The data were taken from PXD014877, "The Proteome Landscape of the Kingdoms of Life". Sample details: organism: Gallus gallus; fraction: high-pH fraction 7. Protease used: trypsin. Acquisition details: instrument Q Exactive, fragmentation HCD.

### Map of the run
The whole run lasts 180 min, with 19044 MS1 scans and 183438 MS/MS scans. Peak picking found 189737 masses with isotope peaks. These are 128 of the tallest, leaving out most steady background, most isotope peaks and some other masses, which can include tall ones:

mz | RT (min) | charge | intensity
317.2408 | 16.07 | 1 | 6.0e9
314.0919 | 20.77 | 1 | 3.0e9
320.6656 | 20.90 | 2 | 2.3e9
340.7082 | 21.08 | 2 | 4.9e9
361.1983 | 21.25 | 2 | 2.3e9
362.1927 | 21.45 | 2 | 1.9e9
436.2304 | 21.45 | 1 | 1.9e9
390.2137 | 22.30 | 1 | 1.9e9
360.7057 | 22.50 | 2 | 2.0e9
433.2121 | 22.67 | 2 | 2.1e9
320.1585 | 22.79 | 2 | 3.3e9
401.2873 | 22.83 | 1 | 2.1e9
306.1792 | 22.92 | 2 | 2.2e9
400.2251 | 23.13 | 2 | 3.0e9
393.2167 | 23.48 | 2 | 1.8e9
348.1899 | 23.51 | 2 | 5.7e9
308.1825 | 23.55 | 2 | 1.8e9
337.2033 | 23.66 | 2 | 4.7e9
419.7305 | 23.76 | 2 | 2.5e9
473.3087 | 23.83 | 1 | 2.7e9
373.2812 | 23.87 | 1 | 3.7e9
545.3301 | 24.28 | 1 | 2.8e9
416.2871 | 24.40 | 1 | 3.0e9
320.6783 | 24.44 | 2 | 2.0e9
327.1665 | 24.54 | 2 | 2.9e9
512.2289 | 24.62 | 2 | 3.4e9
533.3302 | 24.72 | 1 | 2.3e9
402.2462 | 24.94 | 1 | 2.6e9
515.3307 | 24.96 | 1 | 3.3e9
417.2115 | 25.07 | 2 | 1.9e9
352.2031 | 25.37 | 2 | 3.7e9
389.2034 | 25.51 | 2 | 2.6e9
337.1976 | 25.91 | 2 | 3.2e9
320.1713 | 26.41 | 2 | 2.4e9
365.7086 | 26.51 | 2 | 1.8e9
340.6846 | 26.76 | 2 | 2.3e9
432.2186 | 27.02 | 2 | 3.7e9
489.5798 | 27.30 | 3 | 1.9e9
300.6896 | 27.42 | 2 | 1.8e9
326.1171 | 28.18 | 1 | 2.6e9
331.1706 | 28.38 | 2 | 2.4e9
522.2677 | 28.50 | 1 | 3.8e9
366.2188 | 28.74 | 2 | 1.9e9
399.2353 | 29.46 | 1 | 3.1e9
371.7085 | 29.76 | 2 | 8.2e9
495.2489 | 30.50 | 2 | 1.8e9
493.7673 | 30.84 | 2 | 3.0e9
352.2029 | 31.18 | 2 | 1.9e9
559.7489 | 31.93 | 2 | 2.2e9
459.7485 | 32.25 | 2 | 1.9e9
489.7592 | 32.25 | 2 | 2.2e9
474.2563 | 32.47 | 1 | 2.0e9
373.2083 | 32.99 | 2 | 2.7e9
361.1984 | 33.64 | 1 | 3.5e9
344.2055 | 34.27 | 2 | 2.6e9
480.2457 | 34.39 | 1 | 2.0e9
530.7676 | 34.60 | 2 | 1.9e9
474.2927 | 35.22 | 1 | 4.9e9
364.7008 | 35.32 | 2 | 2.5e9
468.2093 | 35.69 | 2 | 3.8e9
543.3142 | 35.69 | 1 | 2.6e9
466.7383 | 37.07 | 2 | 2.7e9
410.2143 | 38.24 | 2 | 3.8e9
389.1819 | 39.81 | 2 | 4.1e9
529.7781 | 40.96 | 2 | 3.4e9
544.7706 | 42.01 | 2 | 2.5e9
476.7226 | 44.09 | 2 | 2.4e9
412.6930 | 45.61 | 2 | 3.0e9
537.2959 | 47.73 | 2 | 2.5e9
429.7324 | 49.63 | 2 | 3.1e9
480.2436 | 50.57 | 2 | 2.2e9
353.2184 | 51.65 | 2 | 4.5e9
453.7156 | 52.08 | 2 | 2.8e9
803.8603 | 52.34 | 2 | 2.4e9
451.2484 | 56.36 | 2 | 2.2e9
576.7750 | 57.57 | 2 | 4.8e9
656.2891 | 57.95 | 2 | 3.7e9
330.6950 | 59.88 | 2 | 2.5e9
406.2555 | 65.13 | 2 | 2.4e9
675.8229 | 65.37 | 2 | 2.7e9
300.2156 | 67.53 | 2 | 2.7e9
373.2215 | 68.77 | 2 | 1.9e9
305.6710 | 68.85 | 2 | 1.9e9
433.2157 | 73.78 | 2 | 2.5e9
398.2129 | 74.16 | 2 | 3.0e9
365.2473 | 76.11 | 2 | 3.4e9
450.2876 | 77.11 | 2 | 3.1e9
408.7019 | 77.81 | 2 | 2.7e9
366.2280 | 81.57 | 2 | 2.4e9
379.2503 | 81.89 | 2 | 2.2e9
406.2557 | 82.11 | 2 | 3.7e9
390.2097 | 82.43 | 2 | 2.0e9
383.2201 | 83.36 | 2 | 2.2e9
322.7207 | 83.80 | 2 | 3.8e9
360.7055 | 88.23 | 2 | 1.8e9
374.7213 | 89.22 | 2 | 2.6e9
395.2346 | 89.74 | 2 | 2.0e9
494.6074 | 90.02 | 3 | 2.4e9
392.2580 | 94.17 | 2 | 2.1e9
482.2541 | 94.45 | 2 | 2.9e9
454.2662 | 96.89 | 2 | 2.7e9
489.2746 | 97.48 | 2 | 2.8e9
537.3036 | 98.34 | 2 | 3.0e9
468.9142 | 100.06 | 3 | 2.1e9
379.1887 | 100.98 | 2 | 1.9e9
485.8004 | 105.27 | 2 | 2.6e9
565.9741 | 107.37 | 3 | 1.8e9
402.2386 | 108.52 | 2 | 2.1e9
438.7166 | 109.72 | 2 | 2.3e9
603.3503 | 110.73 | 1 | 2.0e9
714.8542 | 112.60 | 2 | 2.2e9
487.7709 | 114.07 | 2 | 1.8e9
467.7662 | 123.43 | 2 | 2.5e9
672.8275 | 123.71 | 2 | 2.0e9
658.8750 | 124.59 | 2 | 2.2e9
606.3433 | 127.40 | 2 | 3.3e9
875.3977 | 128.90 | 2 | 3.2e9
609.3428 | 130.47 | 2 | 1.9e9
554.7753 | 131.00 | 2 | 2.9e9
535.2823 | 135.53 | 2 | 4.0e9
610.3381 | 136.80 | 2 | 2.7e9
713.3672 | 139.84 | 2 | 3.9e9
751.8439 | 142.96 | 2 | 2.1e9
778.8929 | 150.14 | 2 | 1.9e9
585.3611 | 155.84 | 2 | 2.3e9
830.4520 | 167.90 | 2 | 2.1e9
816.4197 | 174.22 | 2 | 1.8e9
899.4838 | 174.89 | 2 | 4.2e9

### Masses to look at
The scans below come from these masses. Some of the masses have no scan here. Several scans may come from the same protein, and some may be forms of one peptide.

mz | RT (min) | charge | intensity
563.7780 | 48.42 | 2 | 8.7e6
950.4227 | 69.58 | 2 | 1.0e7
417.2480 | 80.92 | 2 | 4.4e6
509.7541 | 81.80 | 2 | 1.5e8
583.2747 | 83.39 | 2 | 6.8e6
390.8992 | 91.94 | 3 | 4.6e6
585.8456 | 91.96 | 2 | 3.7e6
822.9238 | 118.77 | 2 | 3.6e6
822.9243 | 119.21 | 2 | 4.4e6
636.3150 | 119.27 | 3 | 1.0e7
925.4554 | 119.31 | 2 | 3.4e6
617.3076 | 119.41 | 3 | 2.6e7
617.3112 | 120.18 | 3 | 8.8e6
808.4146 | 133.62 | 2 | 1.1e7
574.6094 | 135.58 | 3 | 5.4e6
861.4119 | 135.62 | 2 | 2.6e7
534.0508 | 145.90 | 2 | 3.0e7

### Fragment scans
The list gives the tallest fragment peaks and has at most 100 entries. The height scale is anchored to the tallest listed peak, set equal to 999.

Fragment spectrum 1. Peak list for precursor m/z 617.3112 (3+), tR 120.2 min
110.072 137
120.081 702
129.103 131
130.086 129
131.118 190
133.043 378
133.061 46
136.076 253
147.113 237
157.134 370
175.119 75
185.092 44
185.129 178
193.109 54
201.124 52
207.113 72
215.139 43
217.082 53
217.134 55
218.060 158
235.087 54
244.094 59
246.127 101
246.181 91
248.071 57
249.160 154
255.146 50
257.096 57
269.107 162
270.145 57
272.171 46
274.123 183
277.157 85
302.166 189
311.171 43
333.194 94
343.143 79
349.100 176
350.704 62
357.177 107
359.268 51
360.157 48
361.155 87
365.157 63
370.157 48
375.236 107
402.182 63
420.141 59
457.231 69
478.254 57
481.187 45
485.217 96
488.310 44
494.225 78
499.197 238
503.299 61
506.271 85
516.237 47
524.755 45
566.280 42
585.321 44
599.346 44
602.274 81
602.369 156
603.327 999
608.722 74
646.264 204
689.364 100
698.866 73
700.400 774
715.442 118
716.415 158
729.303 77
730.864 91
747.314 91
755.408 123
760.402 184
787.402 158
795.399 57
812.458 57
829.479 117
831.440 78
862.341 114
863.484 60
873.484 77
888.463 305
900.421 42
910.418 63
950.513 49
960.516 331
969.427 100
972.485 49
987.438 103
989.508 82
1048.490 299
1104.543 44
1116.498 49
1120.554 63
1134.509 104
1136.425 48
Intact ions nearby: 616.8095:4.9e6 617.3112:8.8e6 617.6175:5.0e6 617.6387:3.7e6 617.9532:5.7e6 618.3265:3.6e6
First choice: KEEGSAPSNSFIPSFPR (prob. 90%)
Fragment matches: [(175.119, "y1"), (272.171, "y2"), (506.271, "y4"), (603.327, "y5"), (302.166, "y5^2+"), (716.415, "y6"), (863.484, "y7"), (950.513, "y8"), (602.274, "b6"), (900.421, "b9"), (987.438, "b10"), (494.225, "b10^2+"), (1134.509, "b11"), (255.146, "y2-NH3"), (585.321, "y5-H2O"), (370.157, "b3-NH3"), (185.092, "b3-H2O^2+"), (969.427, "b10-H2O"), (485.217, "b10-H2O^2+"), (1116.498, "b11-H2O"), (120.081, "imm(F)")]

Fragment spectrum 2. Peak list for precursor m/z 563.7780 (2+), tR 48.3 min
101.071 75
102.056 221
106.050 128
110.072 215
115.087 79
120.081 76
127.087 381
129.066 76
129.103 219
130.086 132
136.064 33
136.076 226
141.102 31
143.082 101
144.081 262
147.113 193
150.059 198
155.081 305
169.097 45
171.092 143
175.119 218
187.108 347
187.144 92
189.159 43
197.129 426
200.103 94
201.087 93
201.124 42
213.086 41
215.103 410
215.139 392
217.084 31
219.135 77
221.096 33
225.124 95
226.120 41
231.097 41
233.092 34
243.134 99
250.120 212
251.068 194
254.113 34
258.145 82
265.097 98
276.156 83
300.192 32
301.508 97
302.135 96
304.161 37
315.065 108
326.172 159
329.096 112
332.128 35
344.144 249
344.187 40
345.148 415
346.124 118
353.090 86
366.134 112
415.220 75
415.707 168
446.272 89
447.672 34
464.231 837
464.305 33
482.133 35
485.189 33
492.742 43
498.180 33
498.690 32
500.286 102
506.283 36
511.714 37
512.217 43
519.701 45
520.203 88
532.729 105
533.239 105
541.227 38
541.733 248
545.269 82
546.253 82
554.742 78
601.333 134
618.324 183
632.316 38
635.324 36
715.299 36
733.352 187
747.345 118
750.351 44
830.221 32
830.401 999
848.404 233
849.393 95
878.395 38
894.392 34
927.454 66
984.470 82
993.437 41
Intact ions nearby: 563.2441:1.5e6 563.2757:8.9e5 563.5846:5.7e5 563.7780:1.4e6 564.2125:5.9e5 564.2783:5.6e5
First choice: AAGPPDGDASLR (prob. 99%)
Fragment matches: [(175.119, "y1"), (446.272, "y4"), (618.324, "y6"), (733.352, "y7"), (830.401, "y8"), (415.707, "y8^2+"), (927.454, "y9"), (464.231, "y9^2+"), (984.470, "y10"), (492.742, "y10^2+"), (143.082, "b2"), (200.103, "b3"), (115.087, "a2"), (226.120, "internal AGP")]

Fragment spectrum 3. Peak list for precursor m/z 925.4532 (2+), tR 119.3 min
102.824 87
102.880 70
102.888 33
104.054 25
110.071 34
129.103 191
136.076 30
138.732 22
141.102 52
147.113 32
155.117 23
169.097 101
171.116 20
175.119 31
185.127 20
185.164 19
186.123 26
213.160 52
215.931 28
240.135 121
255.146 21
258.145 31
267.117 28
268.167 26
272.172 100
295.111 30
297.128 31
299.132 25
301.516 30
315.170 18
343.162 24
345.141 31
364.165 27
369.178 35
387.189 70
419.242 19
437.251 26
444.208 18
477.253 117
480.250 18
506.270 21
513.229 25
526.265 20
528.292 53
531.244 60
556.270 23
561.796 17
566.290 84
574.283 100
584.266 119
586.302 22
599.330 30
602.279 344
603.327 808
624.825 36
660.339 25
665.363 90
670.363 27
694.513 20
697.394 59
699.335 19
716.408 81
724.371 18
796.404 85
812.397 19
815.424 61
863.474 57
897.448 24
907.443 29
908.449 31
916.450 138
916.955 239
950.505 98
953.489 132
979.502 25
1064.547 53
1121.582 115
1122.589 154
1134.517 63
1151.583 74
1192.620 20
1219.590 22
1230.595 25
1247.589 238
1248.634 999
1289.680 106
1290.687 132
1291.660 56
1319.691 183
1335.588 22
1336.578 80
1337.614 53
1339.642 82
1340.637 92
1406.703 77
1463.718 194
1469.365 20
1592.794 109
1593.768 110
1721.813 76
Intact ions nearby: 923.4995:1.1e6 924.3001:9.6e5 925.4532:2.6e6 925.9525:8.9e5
The same neutral mass as scan 1, at another charge. Shared peaks include that scan's b11, y1, y2, y4, y5, y6, y7 and y8.
First choice: KEEGSAPSNSFIPSFPR (prob. 99%)
Fragment matches: [(175.119, "y1"), (272.172, "y2"), (419.242, "y3"), (506.270, "y4"), (603.327, "y5"), (716.408, "y6"), (863.474, "y7"), (950.505, "y8"), (1064.547, "y9"), (1151.583, "y10"), (1248.634, "y11"), (624.825, "y11^2+"), (1319.691, "y12"), (660.339, "y12^2+"), (1406.703, "y13"), (1463.718, "y14"), (1592.794, "y15"), (1721.813, "y16"), (258.145, "b2"), (387.189, "b3"), (444.208, "b4"), (531.244, "b5"), (602.279, "b6"), (699.335, "b7"), (1134.517, "b11"), (1247.589, "b12"), (255.146, "y2-NH3"), (586.302, "y5-NH3"), (240.135, "b2-H2O"), (369.178, "b3-H2O"), (513.229, "b5-H2O"), (584.266, "b6-H2O"), (574.283, "a6"), (1219.590, "a12"), (916.450, "p-H2O^2+"), (916.955, "p-NH3^2+"), (141.102, "internal AP-CO"), (169.097, "internal AP"), (299.132, "internal PSN"), (343.162, "internal SAPS"), (345.141, "internal EGSA")]

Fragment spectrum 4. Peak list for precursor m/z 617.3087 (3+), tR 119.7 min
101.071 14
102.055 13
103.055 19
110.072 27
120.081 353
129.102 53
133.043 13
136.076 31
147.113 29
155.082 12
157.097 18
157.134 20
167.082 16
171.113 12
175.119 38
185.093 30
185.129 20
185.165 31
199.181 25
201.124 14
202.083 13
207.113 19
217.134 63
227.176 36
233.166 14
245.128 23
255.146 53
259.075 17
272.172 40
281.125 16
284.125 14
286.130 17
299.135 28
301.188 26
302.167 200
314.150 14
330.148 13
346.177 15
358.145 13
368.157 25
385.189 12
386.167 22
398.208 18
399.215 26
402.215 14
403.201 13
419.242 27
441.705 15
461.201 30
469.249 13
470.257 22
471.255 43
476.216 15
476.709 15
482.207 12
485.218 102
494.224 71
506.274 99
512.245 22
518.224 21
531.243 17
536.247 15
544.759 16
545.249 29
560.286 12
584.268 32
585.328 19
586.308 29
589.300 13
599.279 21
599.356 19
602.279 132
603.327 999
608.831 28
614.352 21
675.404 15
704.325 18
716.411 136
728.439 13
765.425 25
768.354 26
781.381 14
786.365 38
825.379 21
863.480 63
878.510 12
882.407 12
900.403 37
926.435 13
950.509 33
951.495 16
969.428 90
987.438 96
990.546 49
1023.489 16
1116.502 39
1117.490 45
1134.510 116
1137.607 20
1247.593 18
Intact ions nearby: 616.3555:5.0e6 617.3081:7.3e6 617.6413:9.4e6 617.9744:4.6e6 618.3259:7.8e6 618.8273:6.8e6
The same precursor as scan 1. Recurring here: scan 1's y1, y2, y4, y5, y5^2+, y6, y7 and y8.
First choice: KEEGSAPSNSFIPSFPR (prob. 99%)
Fragment matches: [(175.119, "y1"), (272.172, "y2"), (419.242, "y3"), (506.274, "y4"), (603.327, "y5"), (302.167, "y5^2+"), (716.411, "y6"), (863.480, "y7"), (950.509, "y8"), (531.243, "b5"), (602.279, "b6"), (786.365, "b8"), (900.403, "b9"), (987.438, "b10"), (494.224, "b10^2+"), (1134.510, "b11"), (1247.593, "b12"), (255.146, "y2-NH3"), (402.215, "y3-NH3"), (245.128, "y4-NH3^2+"), (185.093, "b3-H2O^2+"), (584.268, "b6-H2O"), (768.354, "b8-H2O"), (441.705, "b9-H2O^2+"), (969.428, "b10-H2O"), (485.218, "b10-H2O^2+"), (1116.502, "b11-H2O"), (1117.490, "b11-NH3"), (202.083, "internal SN"), (281.125, "internal PSN-H2O"), (299.135, "internal PSN"), (386.167, "internal PSNS"), (102.055, "imm(E)"), (120.081, "imm(F)")]

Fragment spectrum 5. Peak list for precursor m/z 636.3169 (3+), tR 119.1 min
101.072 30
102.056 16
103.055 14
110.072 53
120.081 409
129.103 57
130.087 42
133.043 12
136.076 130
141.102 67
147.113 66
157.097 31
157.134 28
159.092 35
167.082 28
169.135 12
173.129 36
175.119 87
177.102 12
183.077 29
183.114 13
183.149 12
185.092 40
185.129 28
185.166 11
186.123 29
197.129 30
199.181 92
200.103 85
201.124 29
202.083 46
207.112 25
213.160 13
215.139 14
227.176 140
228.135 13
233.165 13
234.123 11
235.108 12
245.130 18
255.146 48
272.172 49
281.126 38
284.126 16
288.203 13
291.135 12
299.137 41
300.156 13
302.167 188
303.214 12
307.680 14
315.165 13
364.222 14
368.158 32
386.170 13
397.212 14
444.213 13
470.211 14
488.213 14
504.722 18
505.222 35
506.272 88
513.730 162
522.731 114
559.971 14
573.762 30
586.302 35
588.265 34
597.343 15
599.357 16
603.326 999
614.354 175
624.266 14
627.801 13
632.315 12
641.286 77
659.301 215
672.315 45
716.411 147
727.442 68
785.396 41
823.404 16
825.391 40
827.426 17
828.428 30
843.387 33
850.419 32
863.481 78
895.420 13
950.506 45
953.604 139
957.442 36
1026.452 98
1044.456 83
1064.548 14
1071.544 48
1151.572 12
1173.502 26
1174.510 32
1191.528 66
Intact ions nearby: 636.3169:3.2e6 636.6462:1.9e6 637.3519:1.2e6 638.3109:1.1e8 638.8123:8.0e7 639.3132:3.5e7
Compared with scan 1, this peptide measures about 57.02 Da heavier. Shared peaks include scan 1's y1, y2, y4, y5, y5^2+, y6, y7 and y8. Moved by the same mass, divided by the ion's charge: scan 1's b6 to 659.301, b9 to 957.442, b10 to 1044.456, b10^2+ to 522.731, b11 to 1191.528.
First choice: K[+57.0215]EEGSAPSNSFIPSFPR (prob. 70%); or KE[+57.0215]EGSAPSNSFIPSFPR (prob. 15%); or [+57.0215]-KEEGSAPSNSFIPSFPR (prob. 5%); or anything else (prob. 10%)
Fragment matches for the first candidate: [(175.119, "y1"), (272.172, "y2"), (506.272, "y4"), (603.326, "y5"), (302.167, "y5^2+"), (716.411, "y6"), (863.481, "y7"), (950.506, "y8"), (1064.548, "y9"), (1151.572, "y10"), (315.165, "b2"), (444.213, "b3"), (588.265, "b5"), (659.301, "b6"), (843.387, "b8"), (957.442, "b9"), (1044.456, "b10"), (522.731, "b10^2+"), (1191.528, "b11"), (255.146, "y2-NH3"), (245.130, "y4-NH3^2+"), (586.302, "y5-NH3"), (641.286, "b6-H2O"), (470.211, "b9-H2O^2+"), (1026.452, "b10-H2O"), (513.730, "b10-H2O^2+"), (1173.502, "b11-H2O"), (1174.510, "b11-NH3"), (157.097, "internal PS-CO"), (167.082, "internal PS-H2O"), (185.092, "internal PS"), (202.083, "internal SN"), (207.112, "internal SF-CO"), (235.108, "internal SF"), (281.126, "internal PSN-H2O"), (299.137, "internal PSN"), (386.170, "internal PSNS"), (102.056, "imm(E)"), (120.081, "imm(F)")]

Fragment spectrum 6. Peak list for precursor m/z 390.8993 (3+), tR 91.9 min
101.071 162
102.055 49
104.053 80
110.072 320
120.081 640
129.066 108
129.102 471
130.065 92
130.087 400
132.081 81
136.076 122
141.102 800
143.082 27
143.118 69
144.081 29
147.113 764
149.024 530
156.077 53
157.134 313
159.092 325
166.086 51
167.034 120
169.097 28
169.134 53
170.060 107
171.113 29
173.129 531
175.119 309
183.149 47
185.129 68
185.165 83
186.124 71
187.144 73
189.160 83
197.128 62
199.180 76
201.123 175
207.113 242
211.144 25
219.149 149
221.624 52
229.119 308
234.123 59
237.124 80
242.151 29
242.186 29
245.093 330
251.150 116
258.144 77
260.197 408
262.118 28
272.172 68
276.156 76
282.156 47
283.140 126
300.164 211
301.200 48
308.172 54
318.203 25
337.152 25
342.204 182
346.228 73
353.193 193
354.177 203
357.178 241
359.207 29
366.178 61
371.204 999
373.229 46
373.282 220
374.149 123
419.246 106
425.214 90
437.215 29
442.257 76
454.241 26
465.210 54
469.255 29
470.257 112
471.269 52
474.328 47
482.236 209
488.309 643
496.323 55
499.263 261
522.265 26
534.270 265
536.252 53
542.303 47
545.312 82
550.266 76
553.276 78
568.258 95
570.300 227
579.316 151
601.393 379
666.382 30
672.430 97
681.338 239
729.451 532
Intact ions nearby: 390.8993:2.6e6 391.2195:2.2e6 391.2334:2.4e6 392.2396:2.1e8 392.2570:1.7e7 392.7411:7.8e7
First choice: [+57.0215]-KNAAGALDLLK (prob. 70%); or K[+57.0215]NAAGALDLLK (prob. 20%)
Fragment matches for the first candidate: [(147.113, "y1"), (260.197, "y2"), (373.282, "y3"), (187.144, "y3^2+"), (488.309, "y4"), (601.393, "y5"), (301.200, "y5^2+"), (672.430, "y6"), (729.451, "y7"), (186.124, "b1"), (300.164, "b2"), (371.204, "b3"), (221.624, "b4^2+"), (499.263, "b5"), (570.300, "b6"), (129.102, "y1-H2O"), (130.087, "y1-NH3"), (242.186, "y2-H2O"), (282.156, "b2-H2O"), (283.140, "b2-NH3"), (353.193, "b3-H2O"), (354.177, "b3-NH3"), (425.214, "b4-NH3"), (482.236, "b5-NH3"), (553.276, "b6-NH3"), (272.172, "a2"), (471.269, "a5"), (542.303, "a6"), (242.151, "internal GAL"), (342.204, "internal LDL"), (357.178, "internal GALD")]

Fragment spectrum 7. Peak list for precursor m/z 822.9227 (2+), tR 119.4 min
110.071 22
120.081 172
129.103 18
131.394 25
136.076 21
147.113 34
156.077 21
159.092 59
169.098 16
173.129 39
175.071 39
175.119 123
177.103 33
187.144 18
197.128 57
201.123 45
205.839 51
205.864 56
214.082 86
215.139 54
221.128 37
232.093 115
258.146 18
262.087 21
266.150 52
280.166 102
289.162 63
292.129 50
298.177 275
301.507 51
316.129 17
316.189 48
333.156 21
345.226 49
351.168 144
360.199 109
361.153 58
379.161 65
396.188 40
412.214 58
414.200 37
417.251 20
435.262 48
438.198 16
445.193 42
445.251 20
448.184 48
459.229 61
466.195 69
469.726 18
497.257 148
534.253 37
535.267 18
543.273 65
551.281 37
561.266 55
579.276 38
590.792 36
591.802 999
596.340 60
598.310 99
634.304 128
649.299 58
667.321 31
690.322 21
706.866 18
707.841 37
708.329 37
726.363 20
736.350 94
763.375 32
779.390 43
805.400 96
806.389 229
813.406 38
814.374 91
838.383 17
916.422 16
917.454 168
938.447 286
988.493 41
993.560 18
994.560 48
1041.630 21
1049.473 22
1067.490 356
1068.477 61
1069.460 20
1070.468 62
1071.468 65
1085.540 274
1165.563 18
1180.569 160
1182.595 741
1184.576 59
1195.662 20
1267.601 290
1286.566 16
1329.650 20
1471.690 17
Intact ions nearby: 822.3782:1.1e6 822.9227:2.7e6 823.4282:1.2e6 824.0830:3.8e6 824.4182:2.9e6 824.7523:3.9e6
First choice: ITTFPPAPVTC[+57.0215]DAVR (prob. 99%)
Fragment matches: [(175.119, "y1"), (345.226, "y3"), (917.454, "y8"), (459.229, "y8^2+"), (988.493, "y9"), (1085.540, "y10"), (543.273, "y10^2+"), (1182.595, "y11"), (591.802, "y11^2+"), (1329.650, "y12"), (215.139, "b2"), (316.189, "b3"), (1165.563, "y11-NH3"), (197.128, "b2-H2O"), (298.177, "b3-H2O"), (445.251, "b4-H2O"), (187.144, "a2"), (266.150, "internal PPA"), (361.153, "internal VTC[+57.0215]"), (120.081, "imm(F)")]

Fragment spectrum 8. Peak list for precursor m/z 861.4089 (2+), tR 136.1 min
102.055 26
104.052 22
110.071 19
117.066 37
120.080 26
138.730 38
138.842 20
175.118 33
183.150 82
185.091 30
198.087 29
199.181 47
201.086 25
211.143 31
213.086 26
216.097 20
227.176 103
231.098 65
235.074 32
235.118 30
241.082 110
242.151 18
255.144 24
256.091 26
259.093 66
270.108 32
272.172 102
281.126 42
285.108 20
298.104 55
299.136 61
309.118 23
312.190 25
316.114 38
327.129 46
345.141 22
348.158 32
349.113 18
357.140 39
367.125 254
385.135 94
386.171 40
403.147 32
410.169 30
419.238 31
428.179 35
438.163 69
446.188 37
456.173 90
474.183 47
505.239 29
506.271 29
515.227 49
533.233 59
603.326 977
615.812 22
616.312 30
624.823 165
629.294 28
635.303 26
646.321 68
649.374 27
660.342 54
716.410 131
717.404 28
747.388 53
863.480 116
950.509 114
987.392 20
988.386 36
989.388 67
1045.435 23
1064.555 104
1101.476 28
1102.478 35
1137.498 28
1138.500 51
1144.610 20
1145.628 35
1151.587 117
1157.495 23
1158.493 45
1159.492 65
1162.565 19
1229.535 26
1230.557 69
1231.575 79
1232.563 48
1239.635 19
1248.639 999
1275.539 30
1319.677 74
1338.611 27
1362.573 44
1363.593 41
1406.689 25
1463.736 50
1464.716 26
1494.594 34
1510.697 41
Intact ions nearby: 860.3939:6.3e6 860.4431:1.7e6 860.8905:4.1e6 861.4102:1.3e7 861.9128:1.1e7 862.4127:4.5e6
Against scan 3, this peptide measures about 128.09 Da lighter. Shared peaks include that scan's y8, y9, y10, y11, y11^2+, y12, y12^2+ and y14. Moved by the same mass: scan 3's b3 to 259.093 (b2 here), b4 to 316.114 (b3 here), b5 to 403.147 (b4 here), b6 to 474.183 (b5 here).
First choice: EEGSAPSNSFIPSFPR (prob. 99%)
Fragment matches: [(175.118, "y1"), (272.172, "y2"), (419.238, "y3"), (506.271, "y4"), (603.326, "y5"), (716.410, "y6"), (863.480, "y7"), (950.509, "y8"), (1064.555, "y9"), (1151.587, "y10"), (1248.639, "y11"), (624.823, "y11^2+"), (1319.677, "y12"), (660.342, "y12^2+"), (1463.736, "y14"), (259.093, "b2"), (316.114, "b3"), (403.147, "b4"), (474.183, "b5"), (255.144, "y2-NH3"), (615.812, "y11-H2O^2+"), (616.312, "y11-NH3^2+"), (241.082, "b2-H2O"), (298.104, "b3-H2O"), (385.135, "b4-H2O"), (456.173, "b5-H2O"), (989.388, "b10-NH3"), (1102.478, "b11-NH3"), (102.055, "a1"), (231.098, "a2"), (446.188, "a5"), (183.150, "internal IP-CO"), (185.091, "internal PS"), (198.087, "internal GSA-H2O"), (211.143, "internal IP"), (216.097, "internal GSA"), (281.126, "internal PSN-H2O"), (299.136, "internal PSN"), (345.141, "internal EGSA"), (533.233, "internal PSNSF"), (646.321, "internal PSNSFI"), (120.080, "imm(F)")]

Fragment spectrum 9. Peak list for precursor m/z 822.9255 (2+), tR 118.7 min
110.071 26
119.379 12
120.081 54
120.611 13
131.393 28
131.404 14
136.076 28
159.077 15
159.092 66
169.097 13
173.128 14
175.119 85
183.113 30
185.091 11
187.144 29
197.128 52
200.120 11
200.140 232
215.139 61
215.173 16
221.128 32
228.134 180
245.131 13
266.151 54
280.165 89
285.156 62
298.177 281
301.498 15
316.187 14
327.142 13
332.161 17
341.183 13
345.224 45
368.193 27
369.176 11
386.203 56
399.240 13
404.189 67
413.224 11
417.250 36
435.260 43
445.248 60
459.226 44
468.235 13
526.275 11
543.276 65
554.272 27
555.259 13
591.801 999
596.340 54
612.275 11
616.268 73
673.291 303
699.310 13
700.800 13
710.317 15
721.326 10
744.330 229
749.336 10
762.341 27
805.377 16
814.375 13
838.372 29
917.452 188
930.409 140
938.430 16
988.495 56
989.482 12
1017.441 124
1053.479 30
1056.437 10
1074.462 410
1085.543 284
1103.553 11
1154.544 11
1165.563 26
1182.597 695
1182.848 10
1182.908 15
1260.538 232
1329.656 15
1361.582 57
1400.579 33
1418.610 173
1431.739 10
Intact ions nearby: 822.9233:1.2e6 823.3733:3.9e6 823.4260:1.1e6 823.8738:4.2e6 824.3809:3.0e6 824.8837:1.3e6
Same precursor as scan 7. Shared peaks include that scan's y8, y8^2+, y9, y10, y10^2+, y11, y11^2+ and y12.
First choice: ITTFPPAPVTC[+57.0215]DAVR (prob. 99%)
Fragment matches: [(175.119, "y1"), (345.224, "y3"), (721.326, "y6"), (917.452, "y8"), (459.226, "y8^2+"), (988.495, "y9"), (1085.543, "y10"), (543.276, "y10^2+"), (1182.597, "y11"), (591.801, "y11^2+"), (1329.656, "y12"), (215.139, "b2"), (316.187, "b3"), (1165.563, "y11-NH3"), (197.128, "b2-H2O"), (298.177, "b3-H2O"), (445.248, "b4-H2O"), (187.144, "a2"), (169.097, "internal PA"), (245.131, "internal FP"), (266.151, "internal PPA"), (120.081, "imm(F)")]

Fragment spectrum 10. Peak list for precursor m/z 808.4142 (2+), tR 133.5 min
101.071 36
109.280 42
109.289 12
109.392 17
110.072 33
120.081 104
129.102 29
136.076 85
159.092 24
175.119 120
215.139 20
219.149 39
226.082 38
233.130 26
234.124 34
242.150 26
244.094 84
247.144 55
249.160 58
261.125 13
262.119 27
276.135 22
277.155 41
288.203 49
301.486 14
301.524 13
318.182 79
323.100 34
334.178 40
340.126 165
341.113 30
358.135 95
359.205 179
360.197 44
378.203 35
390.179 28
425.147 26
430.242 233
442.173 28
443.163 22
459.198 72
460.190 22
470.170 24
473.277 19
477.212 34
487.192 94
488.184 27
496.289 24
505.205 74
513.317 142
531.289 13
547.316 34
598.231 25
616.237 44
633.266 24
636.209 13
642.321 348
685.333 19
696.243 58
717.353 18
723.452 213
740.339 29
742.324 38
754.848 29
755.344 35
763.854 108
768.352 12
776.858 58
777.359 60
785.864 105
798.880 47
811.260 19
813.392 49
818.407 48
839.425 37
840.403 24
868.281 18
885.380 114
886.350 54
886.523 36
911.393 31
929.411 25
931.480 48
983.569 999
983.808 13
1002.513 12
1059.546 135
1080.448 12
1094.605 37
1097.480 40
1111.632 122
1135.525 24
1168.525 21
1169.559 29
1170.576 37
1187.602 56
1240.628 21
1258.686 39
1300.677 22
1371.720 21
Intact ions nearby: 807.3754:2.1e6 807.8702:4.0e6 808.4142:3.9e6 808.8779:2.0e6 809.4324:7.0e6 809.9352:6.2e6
First choice: ENNFQPYPLPQIR (prob. 99%)
Fragment matches: [(175.119, "y1"), (288.203, "y2"), (513.317, "y4"), (723.452, "y6"), (886.523, "y7"), (983.569, "y8"), (1111.632, "y9"), (1258.686, "y10"), (244.094, "b2"), (358.135, "b3"), (505.205, "b4"), (633.266, "b5"), (496.289, "y4-NH3"), (1094.605, "y9-NH3"), (226.082, "b2-H2O"), (340.126, "b3-H2O"), (341.113, "b3-NH3"), (487.192, "b4-H2O"), (488.184, "b4-NH3"), (616.237, "b5-NH3"), (477.212, "a4"), (233.130, "internal PY-CO"), (234.124, "internal NF-CO"), (242.150, "internal QI"), (261.125, "internal PY"), (262.119, "internal NF"), (276.135, "internal FQ"), (390.179, "internal NFQ"), (101.071, "imm(Q)"), (120.081, "imm(F)"), (136.076, "imm(Y)")]

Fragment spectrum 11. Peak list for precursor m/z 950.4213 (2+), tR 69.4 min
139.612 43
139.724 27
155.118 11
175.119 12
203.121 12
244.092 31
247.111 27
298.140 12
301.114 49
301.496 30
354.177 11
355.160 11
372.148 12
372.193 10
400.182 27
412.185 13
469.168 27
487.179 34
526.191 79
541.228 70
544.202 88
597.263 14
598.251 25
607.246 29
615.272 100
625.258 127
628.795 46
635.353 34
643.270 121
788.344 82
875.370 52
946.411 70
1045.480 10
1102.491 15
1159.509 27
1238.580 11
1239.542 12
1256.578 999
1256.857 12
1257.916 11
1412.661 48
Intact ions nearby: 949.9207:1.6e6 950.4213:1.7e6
First choice: DGAGGEGVPGGVASPEEEER via the M+1 peak (prob. 99%)
Fragment matches: [(175.119, "y1"), (788.344, "y6"), (875.370, "y7"), (946.411, "y8"), (1045.480, "y9"), (1102.491, "y10"), (1159.509, "y11"), (1256.578, "y12"), (628.795, "y12^2+"), (1412.661, "y14"), (244.092, "b3"), (301.114, "b4"), (487.179, "b6"), (544.202, "b7"), (643.270, "b8"), (1238.580, "y12-H2O"), (1239.542, "y12-NH3"), (469.168, "b6-H2O"), (526.191, "b7-H2O"), (625.258, "b8-H2O"), (615.272, "a8")]

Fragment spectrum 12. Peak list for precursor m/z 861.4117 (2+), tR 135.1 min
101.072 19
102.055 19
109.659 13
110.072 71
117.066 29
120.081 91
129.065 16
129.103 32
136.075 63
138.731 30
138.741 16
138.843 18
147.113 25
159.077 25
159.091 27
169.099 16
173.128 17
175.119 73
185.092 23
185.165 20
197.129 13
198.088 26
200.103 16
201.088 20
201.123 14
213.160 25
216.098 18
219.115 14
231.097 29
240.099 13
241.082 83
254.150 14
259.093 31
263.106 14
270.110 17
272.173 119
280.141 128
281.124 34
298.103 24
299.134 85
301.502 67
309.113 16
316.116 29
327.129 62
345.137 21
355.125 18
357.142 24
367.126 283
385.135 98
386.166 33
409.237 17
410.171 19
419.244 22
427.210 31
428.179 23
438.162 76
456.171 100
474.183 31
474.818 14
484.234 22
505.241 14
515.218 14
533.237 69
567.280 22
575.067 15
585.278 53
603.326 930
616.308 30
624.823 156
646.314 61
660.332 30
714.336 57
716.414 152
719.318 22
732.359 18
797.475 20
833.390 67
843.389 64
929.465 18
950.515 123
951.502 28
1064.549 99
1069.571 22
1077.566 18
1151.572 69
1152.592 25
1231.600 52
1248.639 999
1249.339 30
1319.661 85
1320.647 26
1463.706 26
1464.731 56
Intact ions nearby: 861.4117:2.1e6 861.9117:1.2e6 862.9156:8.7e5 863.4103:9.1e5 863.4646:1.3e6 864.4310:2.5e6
The same precursor as scan 8. Shared peaks include scan 8's y8, y9, y10, y11, y11^2+, y12, y12^2+ and y14.
First choice: EEGSAPSNSFIPSFPR (prob. 99%)
Fragment matches: [(175.119, "y1"), (272.173, "y2"), (419.244, "y3"), (603.326, "y5"), (716.414, "y6"), (950.515, "y8"), (1064.549, "y9"), (1151.572, "y10"), (1248.639, "y11"), (624.823, "y11^2+"), (1319.661, "y12"), (660.332, "y12^2+"), (1463.706, "y14"), (732.359, "y14^2+"), (259.093, "b2"), (316.116, "b3"), (474.183, "b5"), (567.280, "y10-H2O^2+"), (1231.600, "y11-NH3"), (616.308, "y11-NH3^2+"), (241.082, "b2-H2O"), (298.103, "b3-H2O"), (385.135, "b4-H2O"), (456.171, "b5-H2O"), (102.055, "a1"), (231.097, "a2"), (159.077, "internal SA"), (169.099, "internal AP"), (185.092, "internal PS"), (198.088, "internal GSA-H2O"), (216.098, "internal GSA"), (281.124, "internal PSN-H2O"), (299.134, "internal PSN"), (386.166, "internal PSNS"), (533.237, "internal PSNSF"), (120.081, "imm(F)")]

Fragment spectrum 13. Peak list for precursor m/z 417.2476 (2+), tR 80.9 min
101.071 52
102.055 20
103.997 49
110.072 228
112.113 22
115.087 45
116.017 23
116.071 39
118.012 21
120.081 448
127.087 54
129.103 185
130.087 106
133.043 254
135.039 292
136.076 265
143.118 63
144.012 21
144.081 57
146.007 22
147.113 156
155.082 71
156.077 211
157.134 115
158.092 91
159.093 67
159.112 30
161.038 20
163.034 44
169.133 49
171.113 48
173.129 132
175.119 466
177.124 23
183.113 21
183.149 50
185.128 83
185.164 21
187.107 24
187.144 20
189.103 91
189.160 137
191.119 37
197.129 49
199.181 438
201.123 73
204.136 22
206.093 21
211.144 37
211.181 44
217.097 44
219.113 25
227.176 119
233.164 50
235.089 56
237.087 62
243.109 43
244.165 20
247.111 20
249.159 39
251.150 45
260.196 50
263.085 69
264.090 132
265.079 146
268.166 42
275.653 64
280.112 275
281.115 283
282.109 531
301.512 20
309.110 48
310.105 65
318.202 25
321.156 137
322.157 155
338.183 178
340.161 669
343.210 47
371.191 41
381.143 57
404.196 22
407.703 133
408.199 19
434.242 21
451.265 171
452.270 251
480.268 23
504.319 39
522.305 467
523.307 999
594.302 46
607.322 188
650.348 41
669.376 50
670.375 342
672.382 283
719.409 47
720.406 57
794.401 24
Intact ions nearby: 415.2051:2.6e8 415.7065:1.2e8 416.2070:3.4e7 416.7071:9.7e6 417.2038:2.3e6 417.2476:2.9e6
First choice: ILGPIPSH (prob. 70%); or anything else (prob. 30%)
Fragment matches: [(156.077, "y1"), (243.109, "y2"), (340.161, "y3"), (275.653, "y5^2+"), (607.322, "y6"), (720.406, "y7"), (227.176, "b2"), (199.181, "a2"), (110.072, "imm(H)")]

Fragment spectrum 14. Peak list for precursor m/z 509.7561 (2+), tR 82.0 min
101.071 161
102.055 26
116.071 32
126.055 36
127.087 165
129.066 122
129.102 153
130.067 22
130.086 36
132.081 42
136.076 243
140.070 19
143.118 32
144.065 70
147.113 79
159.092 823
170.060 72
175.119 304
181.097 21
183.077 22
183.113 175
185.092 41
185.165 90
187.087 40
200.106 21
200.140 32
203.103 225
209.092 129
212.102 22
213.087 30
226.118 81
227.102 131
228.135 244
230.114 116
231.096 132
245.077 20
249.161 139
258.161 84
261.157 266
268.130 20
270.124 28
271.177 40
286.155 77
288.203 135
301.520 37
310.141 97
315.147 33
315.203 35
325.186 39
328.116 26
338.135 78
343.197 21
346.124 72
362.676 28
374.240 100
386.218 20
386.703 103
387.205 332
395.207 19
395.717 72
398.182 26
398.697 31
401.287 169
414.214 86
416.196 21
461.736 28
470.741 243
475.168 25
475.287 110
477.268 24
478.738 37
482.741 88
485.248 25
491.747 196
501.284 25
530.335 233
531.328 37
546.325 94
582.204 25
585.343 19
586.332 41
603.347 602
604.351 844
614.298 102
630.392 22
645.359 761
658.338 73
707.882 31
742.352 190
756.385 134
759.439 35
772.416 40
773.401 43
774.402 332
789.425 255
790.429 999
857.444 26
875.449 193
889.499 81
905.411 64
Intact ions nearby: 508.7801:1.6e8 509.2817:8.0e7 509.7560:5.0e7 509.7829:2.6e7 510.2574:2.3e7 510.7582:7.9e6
First choice: [+42.0106]-TTEDEIIR (prob. 99%)
Fragment matches: [(175.119, "y1"), (288.203, "y2"), (401.287, "y3"), (530.335, "y4"), (645.359, "y5"), (774.402, "y6"), (875.449, "y7"), (144.065, "b1"), (271.177, "y2-NH3"), (756.385, "y6-H2O"), (857.444, "y7-H2O"), (227.102, "b2-H2O"), (116.071, "a1"), (328.116, "internal TED-H2O"), (346.124, "internal TED"), (475.168, "internal TEDE"), (102.055, "imm(E)")]
Probably co-isolated: GAVWGATLNK, 2+, precursor 508.78. Ions: b2 129.066, y1 147.113, b3 228.135, y2 261.157, y3 374.240, b4 414.214, y4 475.287, y5 546.325, y6 603.347, y7 789.425

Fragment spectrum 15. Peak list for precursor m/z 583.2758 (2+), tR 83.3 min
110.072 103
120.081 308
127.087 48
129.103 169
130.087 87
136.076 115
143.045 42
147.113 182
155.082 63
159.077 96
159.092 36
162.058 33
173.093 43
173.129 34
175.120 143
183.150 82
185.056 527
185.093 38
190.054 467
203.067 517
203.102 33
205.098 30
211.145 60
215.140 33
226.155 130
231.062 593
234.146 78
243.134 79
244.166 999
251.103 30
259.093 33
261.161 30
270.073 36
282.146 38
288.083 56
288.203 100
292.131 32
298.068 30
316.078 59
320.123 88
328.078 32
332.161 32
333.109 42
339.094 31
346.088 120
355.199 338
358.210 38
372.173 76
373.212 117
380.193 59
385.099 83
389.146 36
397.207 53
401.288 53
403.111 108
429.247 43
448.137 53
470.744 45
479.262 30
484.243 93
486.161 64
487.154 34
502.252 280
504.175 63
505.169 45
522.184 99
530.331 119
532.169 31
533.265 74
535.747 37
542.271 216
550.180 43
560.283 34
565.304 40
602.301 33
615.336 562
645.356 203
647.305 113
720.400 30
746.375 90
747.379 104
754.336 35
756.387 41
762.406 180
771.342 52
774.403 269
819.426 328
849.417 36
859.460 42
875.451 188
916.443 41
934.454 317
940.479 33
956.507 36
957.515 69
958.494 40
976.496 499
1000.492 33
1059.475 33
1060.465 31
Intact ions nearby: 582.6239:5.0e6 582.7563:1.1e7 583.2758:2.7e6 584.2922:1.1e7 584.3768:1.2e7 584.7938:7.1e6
Compared with scan 14, this peptide measures about 147.04 Da heavier. The peaks in common include scan 14's y1, y2, y3, y4, y5, y6 and y7.
First choice: [+42.0106]-M[+15.9949]TTEDEIIR (prob. 99%)
Fragment matches: [(175.120, "y1"), (288.203, "y2"), (401.288, "y3"), (530.331, "y4"), (645.356, "y5"), (774.403, "y6"), (875.451, "y7"), (976.496, "y8"), (190.054, "b1"), (756.387, "y6-H2O"), (958.494, "y8-H2O"), (162.058, "a1")]
Probably co-isolated: AYHTQTSPLVSYYSK, 3+, precursor 582.29. Ions: y1 147.113, y2 234.146, y3 397.207, y5 647.305, y6 746.375, y7 859.460, y8 956.507

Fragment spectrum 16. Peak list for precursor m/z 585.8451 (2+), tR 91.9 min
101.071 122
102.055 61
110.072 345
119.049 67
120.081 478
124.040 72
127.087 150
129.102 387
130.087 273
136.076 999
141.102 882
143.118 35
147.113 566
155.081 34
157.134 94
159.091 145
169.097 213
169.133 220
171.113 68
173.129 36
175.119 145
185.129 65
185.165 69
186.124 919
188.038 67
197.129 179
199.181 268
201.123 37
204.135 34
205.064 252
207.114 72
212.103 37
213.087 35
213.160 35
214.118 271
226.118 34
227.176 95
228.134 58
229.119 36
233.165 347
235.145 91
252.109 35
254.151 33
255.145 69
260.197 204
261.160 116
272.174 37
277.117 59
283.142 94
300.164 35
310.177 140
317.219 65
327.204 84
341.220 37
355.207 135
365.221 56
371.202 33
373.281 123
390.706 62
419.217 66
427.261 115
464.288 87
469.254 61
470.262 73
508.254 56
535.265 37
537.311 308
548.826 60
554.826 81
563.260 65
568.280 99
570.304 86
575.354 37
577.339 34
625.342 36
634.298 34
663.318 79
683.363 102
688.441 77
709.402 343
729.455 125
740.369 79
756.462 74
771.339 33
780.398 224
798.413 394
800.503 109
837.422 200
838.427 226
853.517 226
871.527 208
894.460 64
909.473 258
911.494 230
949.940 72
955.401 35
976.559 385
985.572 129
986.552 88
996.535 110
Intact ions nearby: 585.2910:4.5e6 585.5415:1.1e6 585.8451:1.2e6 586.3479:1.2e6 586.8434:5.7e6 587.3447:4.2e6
First choice: K[+57.0215]NAAGALDLLK (prob. 90%)
Fragment matches: [(147.113, "y1"), (260.197, "y2"), (373.281, "y3"), (729.455, "y7"), (800.503, "y8"), (871.527, "y9"), (985.572, "y10"), (300.164, "b2"), (371.202, "b3"), (570.304, "b6"), (798.413, "b8"), (911.494, "b9"), (129.102, "y1-H2O"), (130.087, "y1-NH3"), (853.517, "y9-H2O"), (427.261, "y9-H2O^2+"), (283.142, "b2-NH3"), (780.398, "b8-H2O"), (390.706, "b8-H2O^2+"), (894.460, "b9-NH3"), (272.174, "a2"), (577.339, "p-NH3^2+")]

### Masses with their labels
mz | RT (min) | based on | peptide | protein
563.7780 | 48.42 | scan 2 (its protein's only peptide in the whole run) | AAGPPDGDASLR | EMILIN1 (rests on one peptide)
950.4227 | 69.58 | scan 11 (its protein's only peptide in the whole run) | DGAGGEGVPGGVASPEEEER via the M+1 peak | EMILIN1 (rests on one peptide)
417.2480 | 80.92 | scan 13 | ILGPIPSH (uncertain) | CLK3, if the peptide is right
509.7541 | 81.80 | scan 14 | [+42.0106]-TTEDEIIR | TCEA1
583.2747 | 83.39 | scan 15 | [+42.0106]-M[+15.9949]TTEDEIIR | TCEA1
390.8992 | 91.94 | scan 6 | [+57.0215]-KNAAGALDLLK (site uncertain) | TCEA1
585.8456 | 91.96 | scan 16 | K[+57.0215]NAAGALDLLK | TCEA1
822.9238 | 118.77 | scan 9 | ITTFPPAPVTC[+57.0215]DAVR | a variant or close relative of TCEA1
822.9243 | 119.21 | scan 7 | ITTFPPAPVTC[+57.0215]DAVR | a variant or close relative of TCEA1
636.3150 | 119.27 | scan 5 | K[+57.0215]EEGSAPSNSFIPSFPR (site uncertain) | TCEA1
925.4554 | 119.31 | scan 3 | KEEGSAPSNSFIPSFPR | TCEA1
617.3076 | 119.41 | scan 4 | KEEGSAPSNSFIPSFPR | TCEA1
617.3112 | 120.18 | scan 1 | KEEGSAPSNSFIPSFPR | TCEA1
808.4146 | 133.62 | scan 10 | ENNFQPYPLPQIR | CLK3
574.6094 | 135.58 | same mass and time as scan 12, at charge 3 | EEGSAPSNSFIPSFPR | TCEA1
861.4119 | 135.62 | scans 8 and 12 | EEGSAPSNSFIPSFPR | TCEA1
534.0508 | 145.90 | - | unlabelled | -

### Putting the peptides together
- Scans 1, 3, 4, 5, 6, 7, 8, 9, 12, 14, 15 and 16: 6 peptides of Transcription elongation factor (TCEA1, A0A8V0XD38) or of its close relatives.
- Scans 2 and 11: 2 peptides of Elastin microfibril interfacer 1 (EMILIN1, A0A8V0Y0F3). These scans cover residues 242-261 and 372-383 of its 788 residues.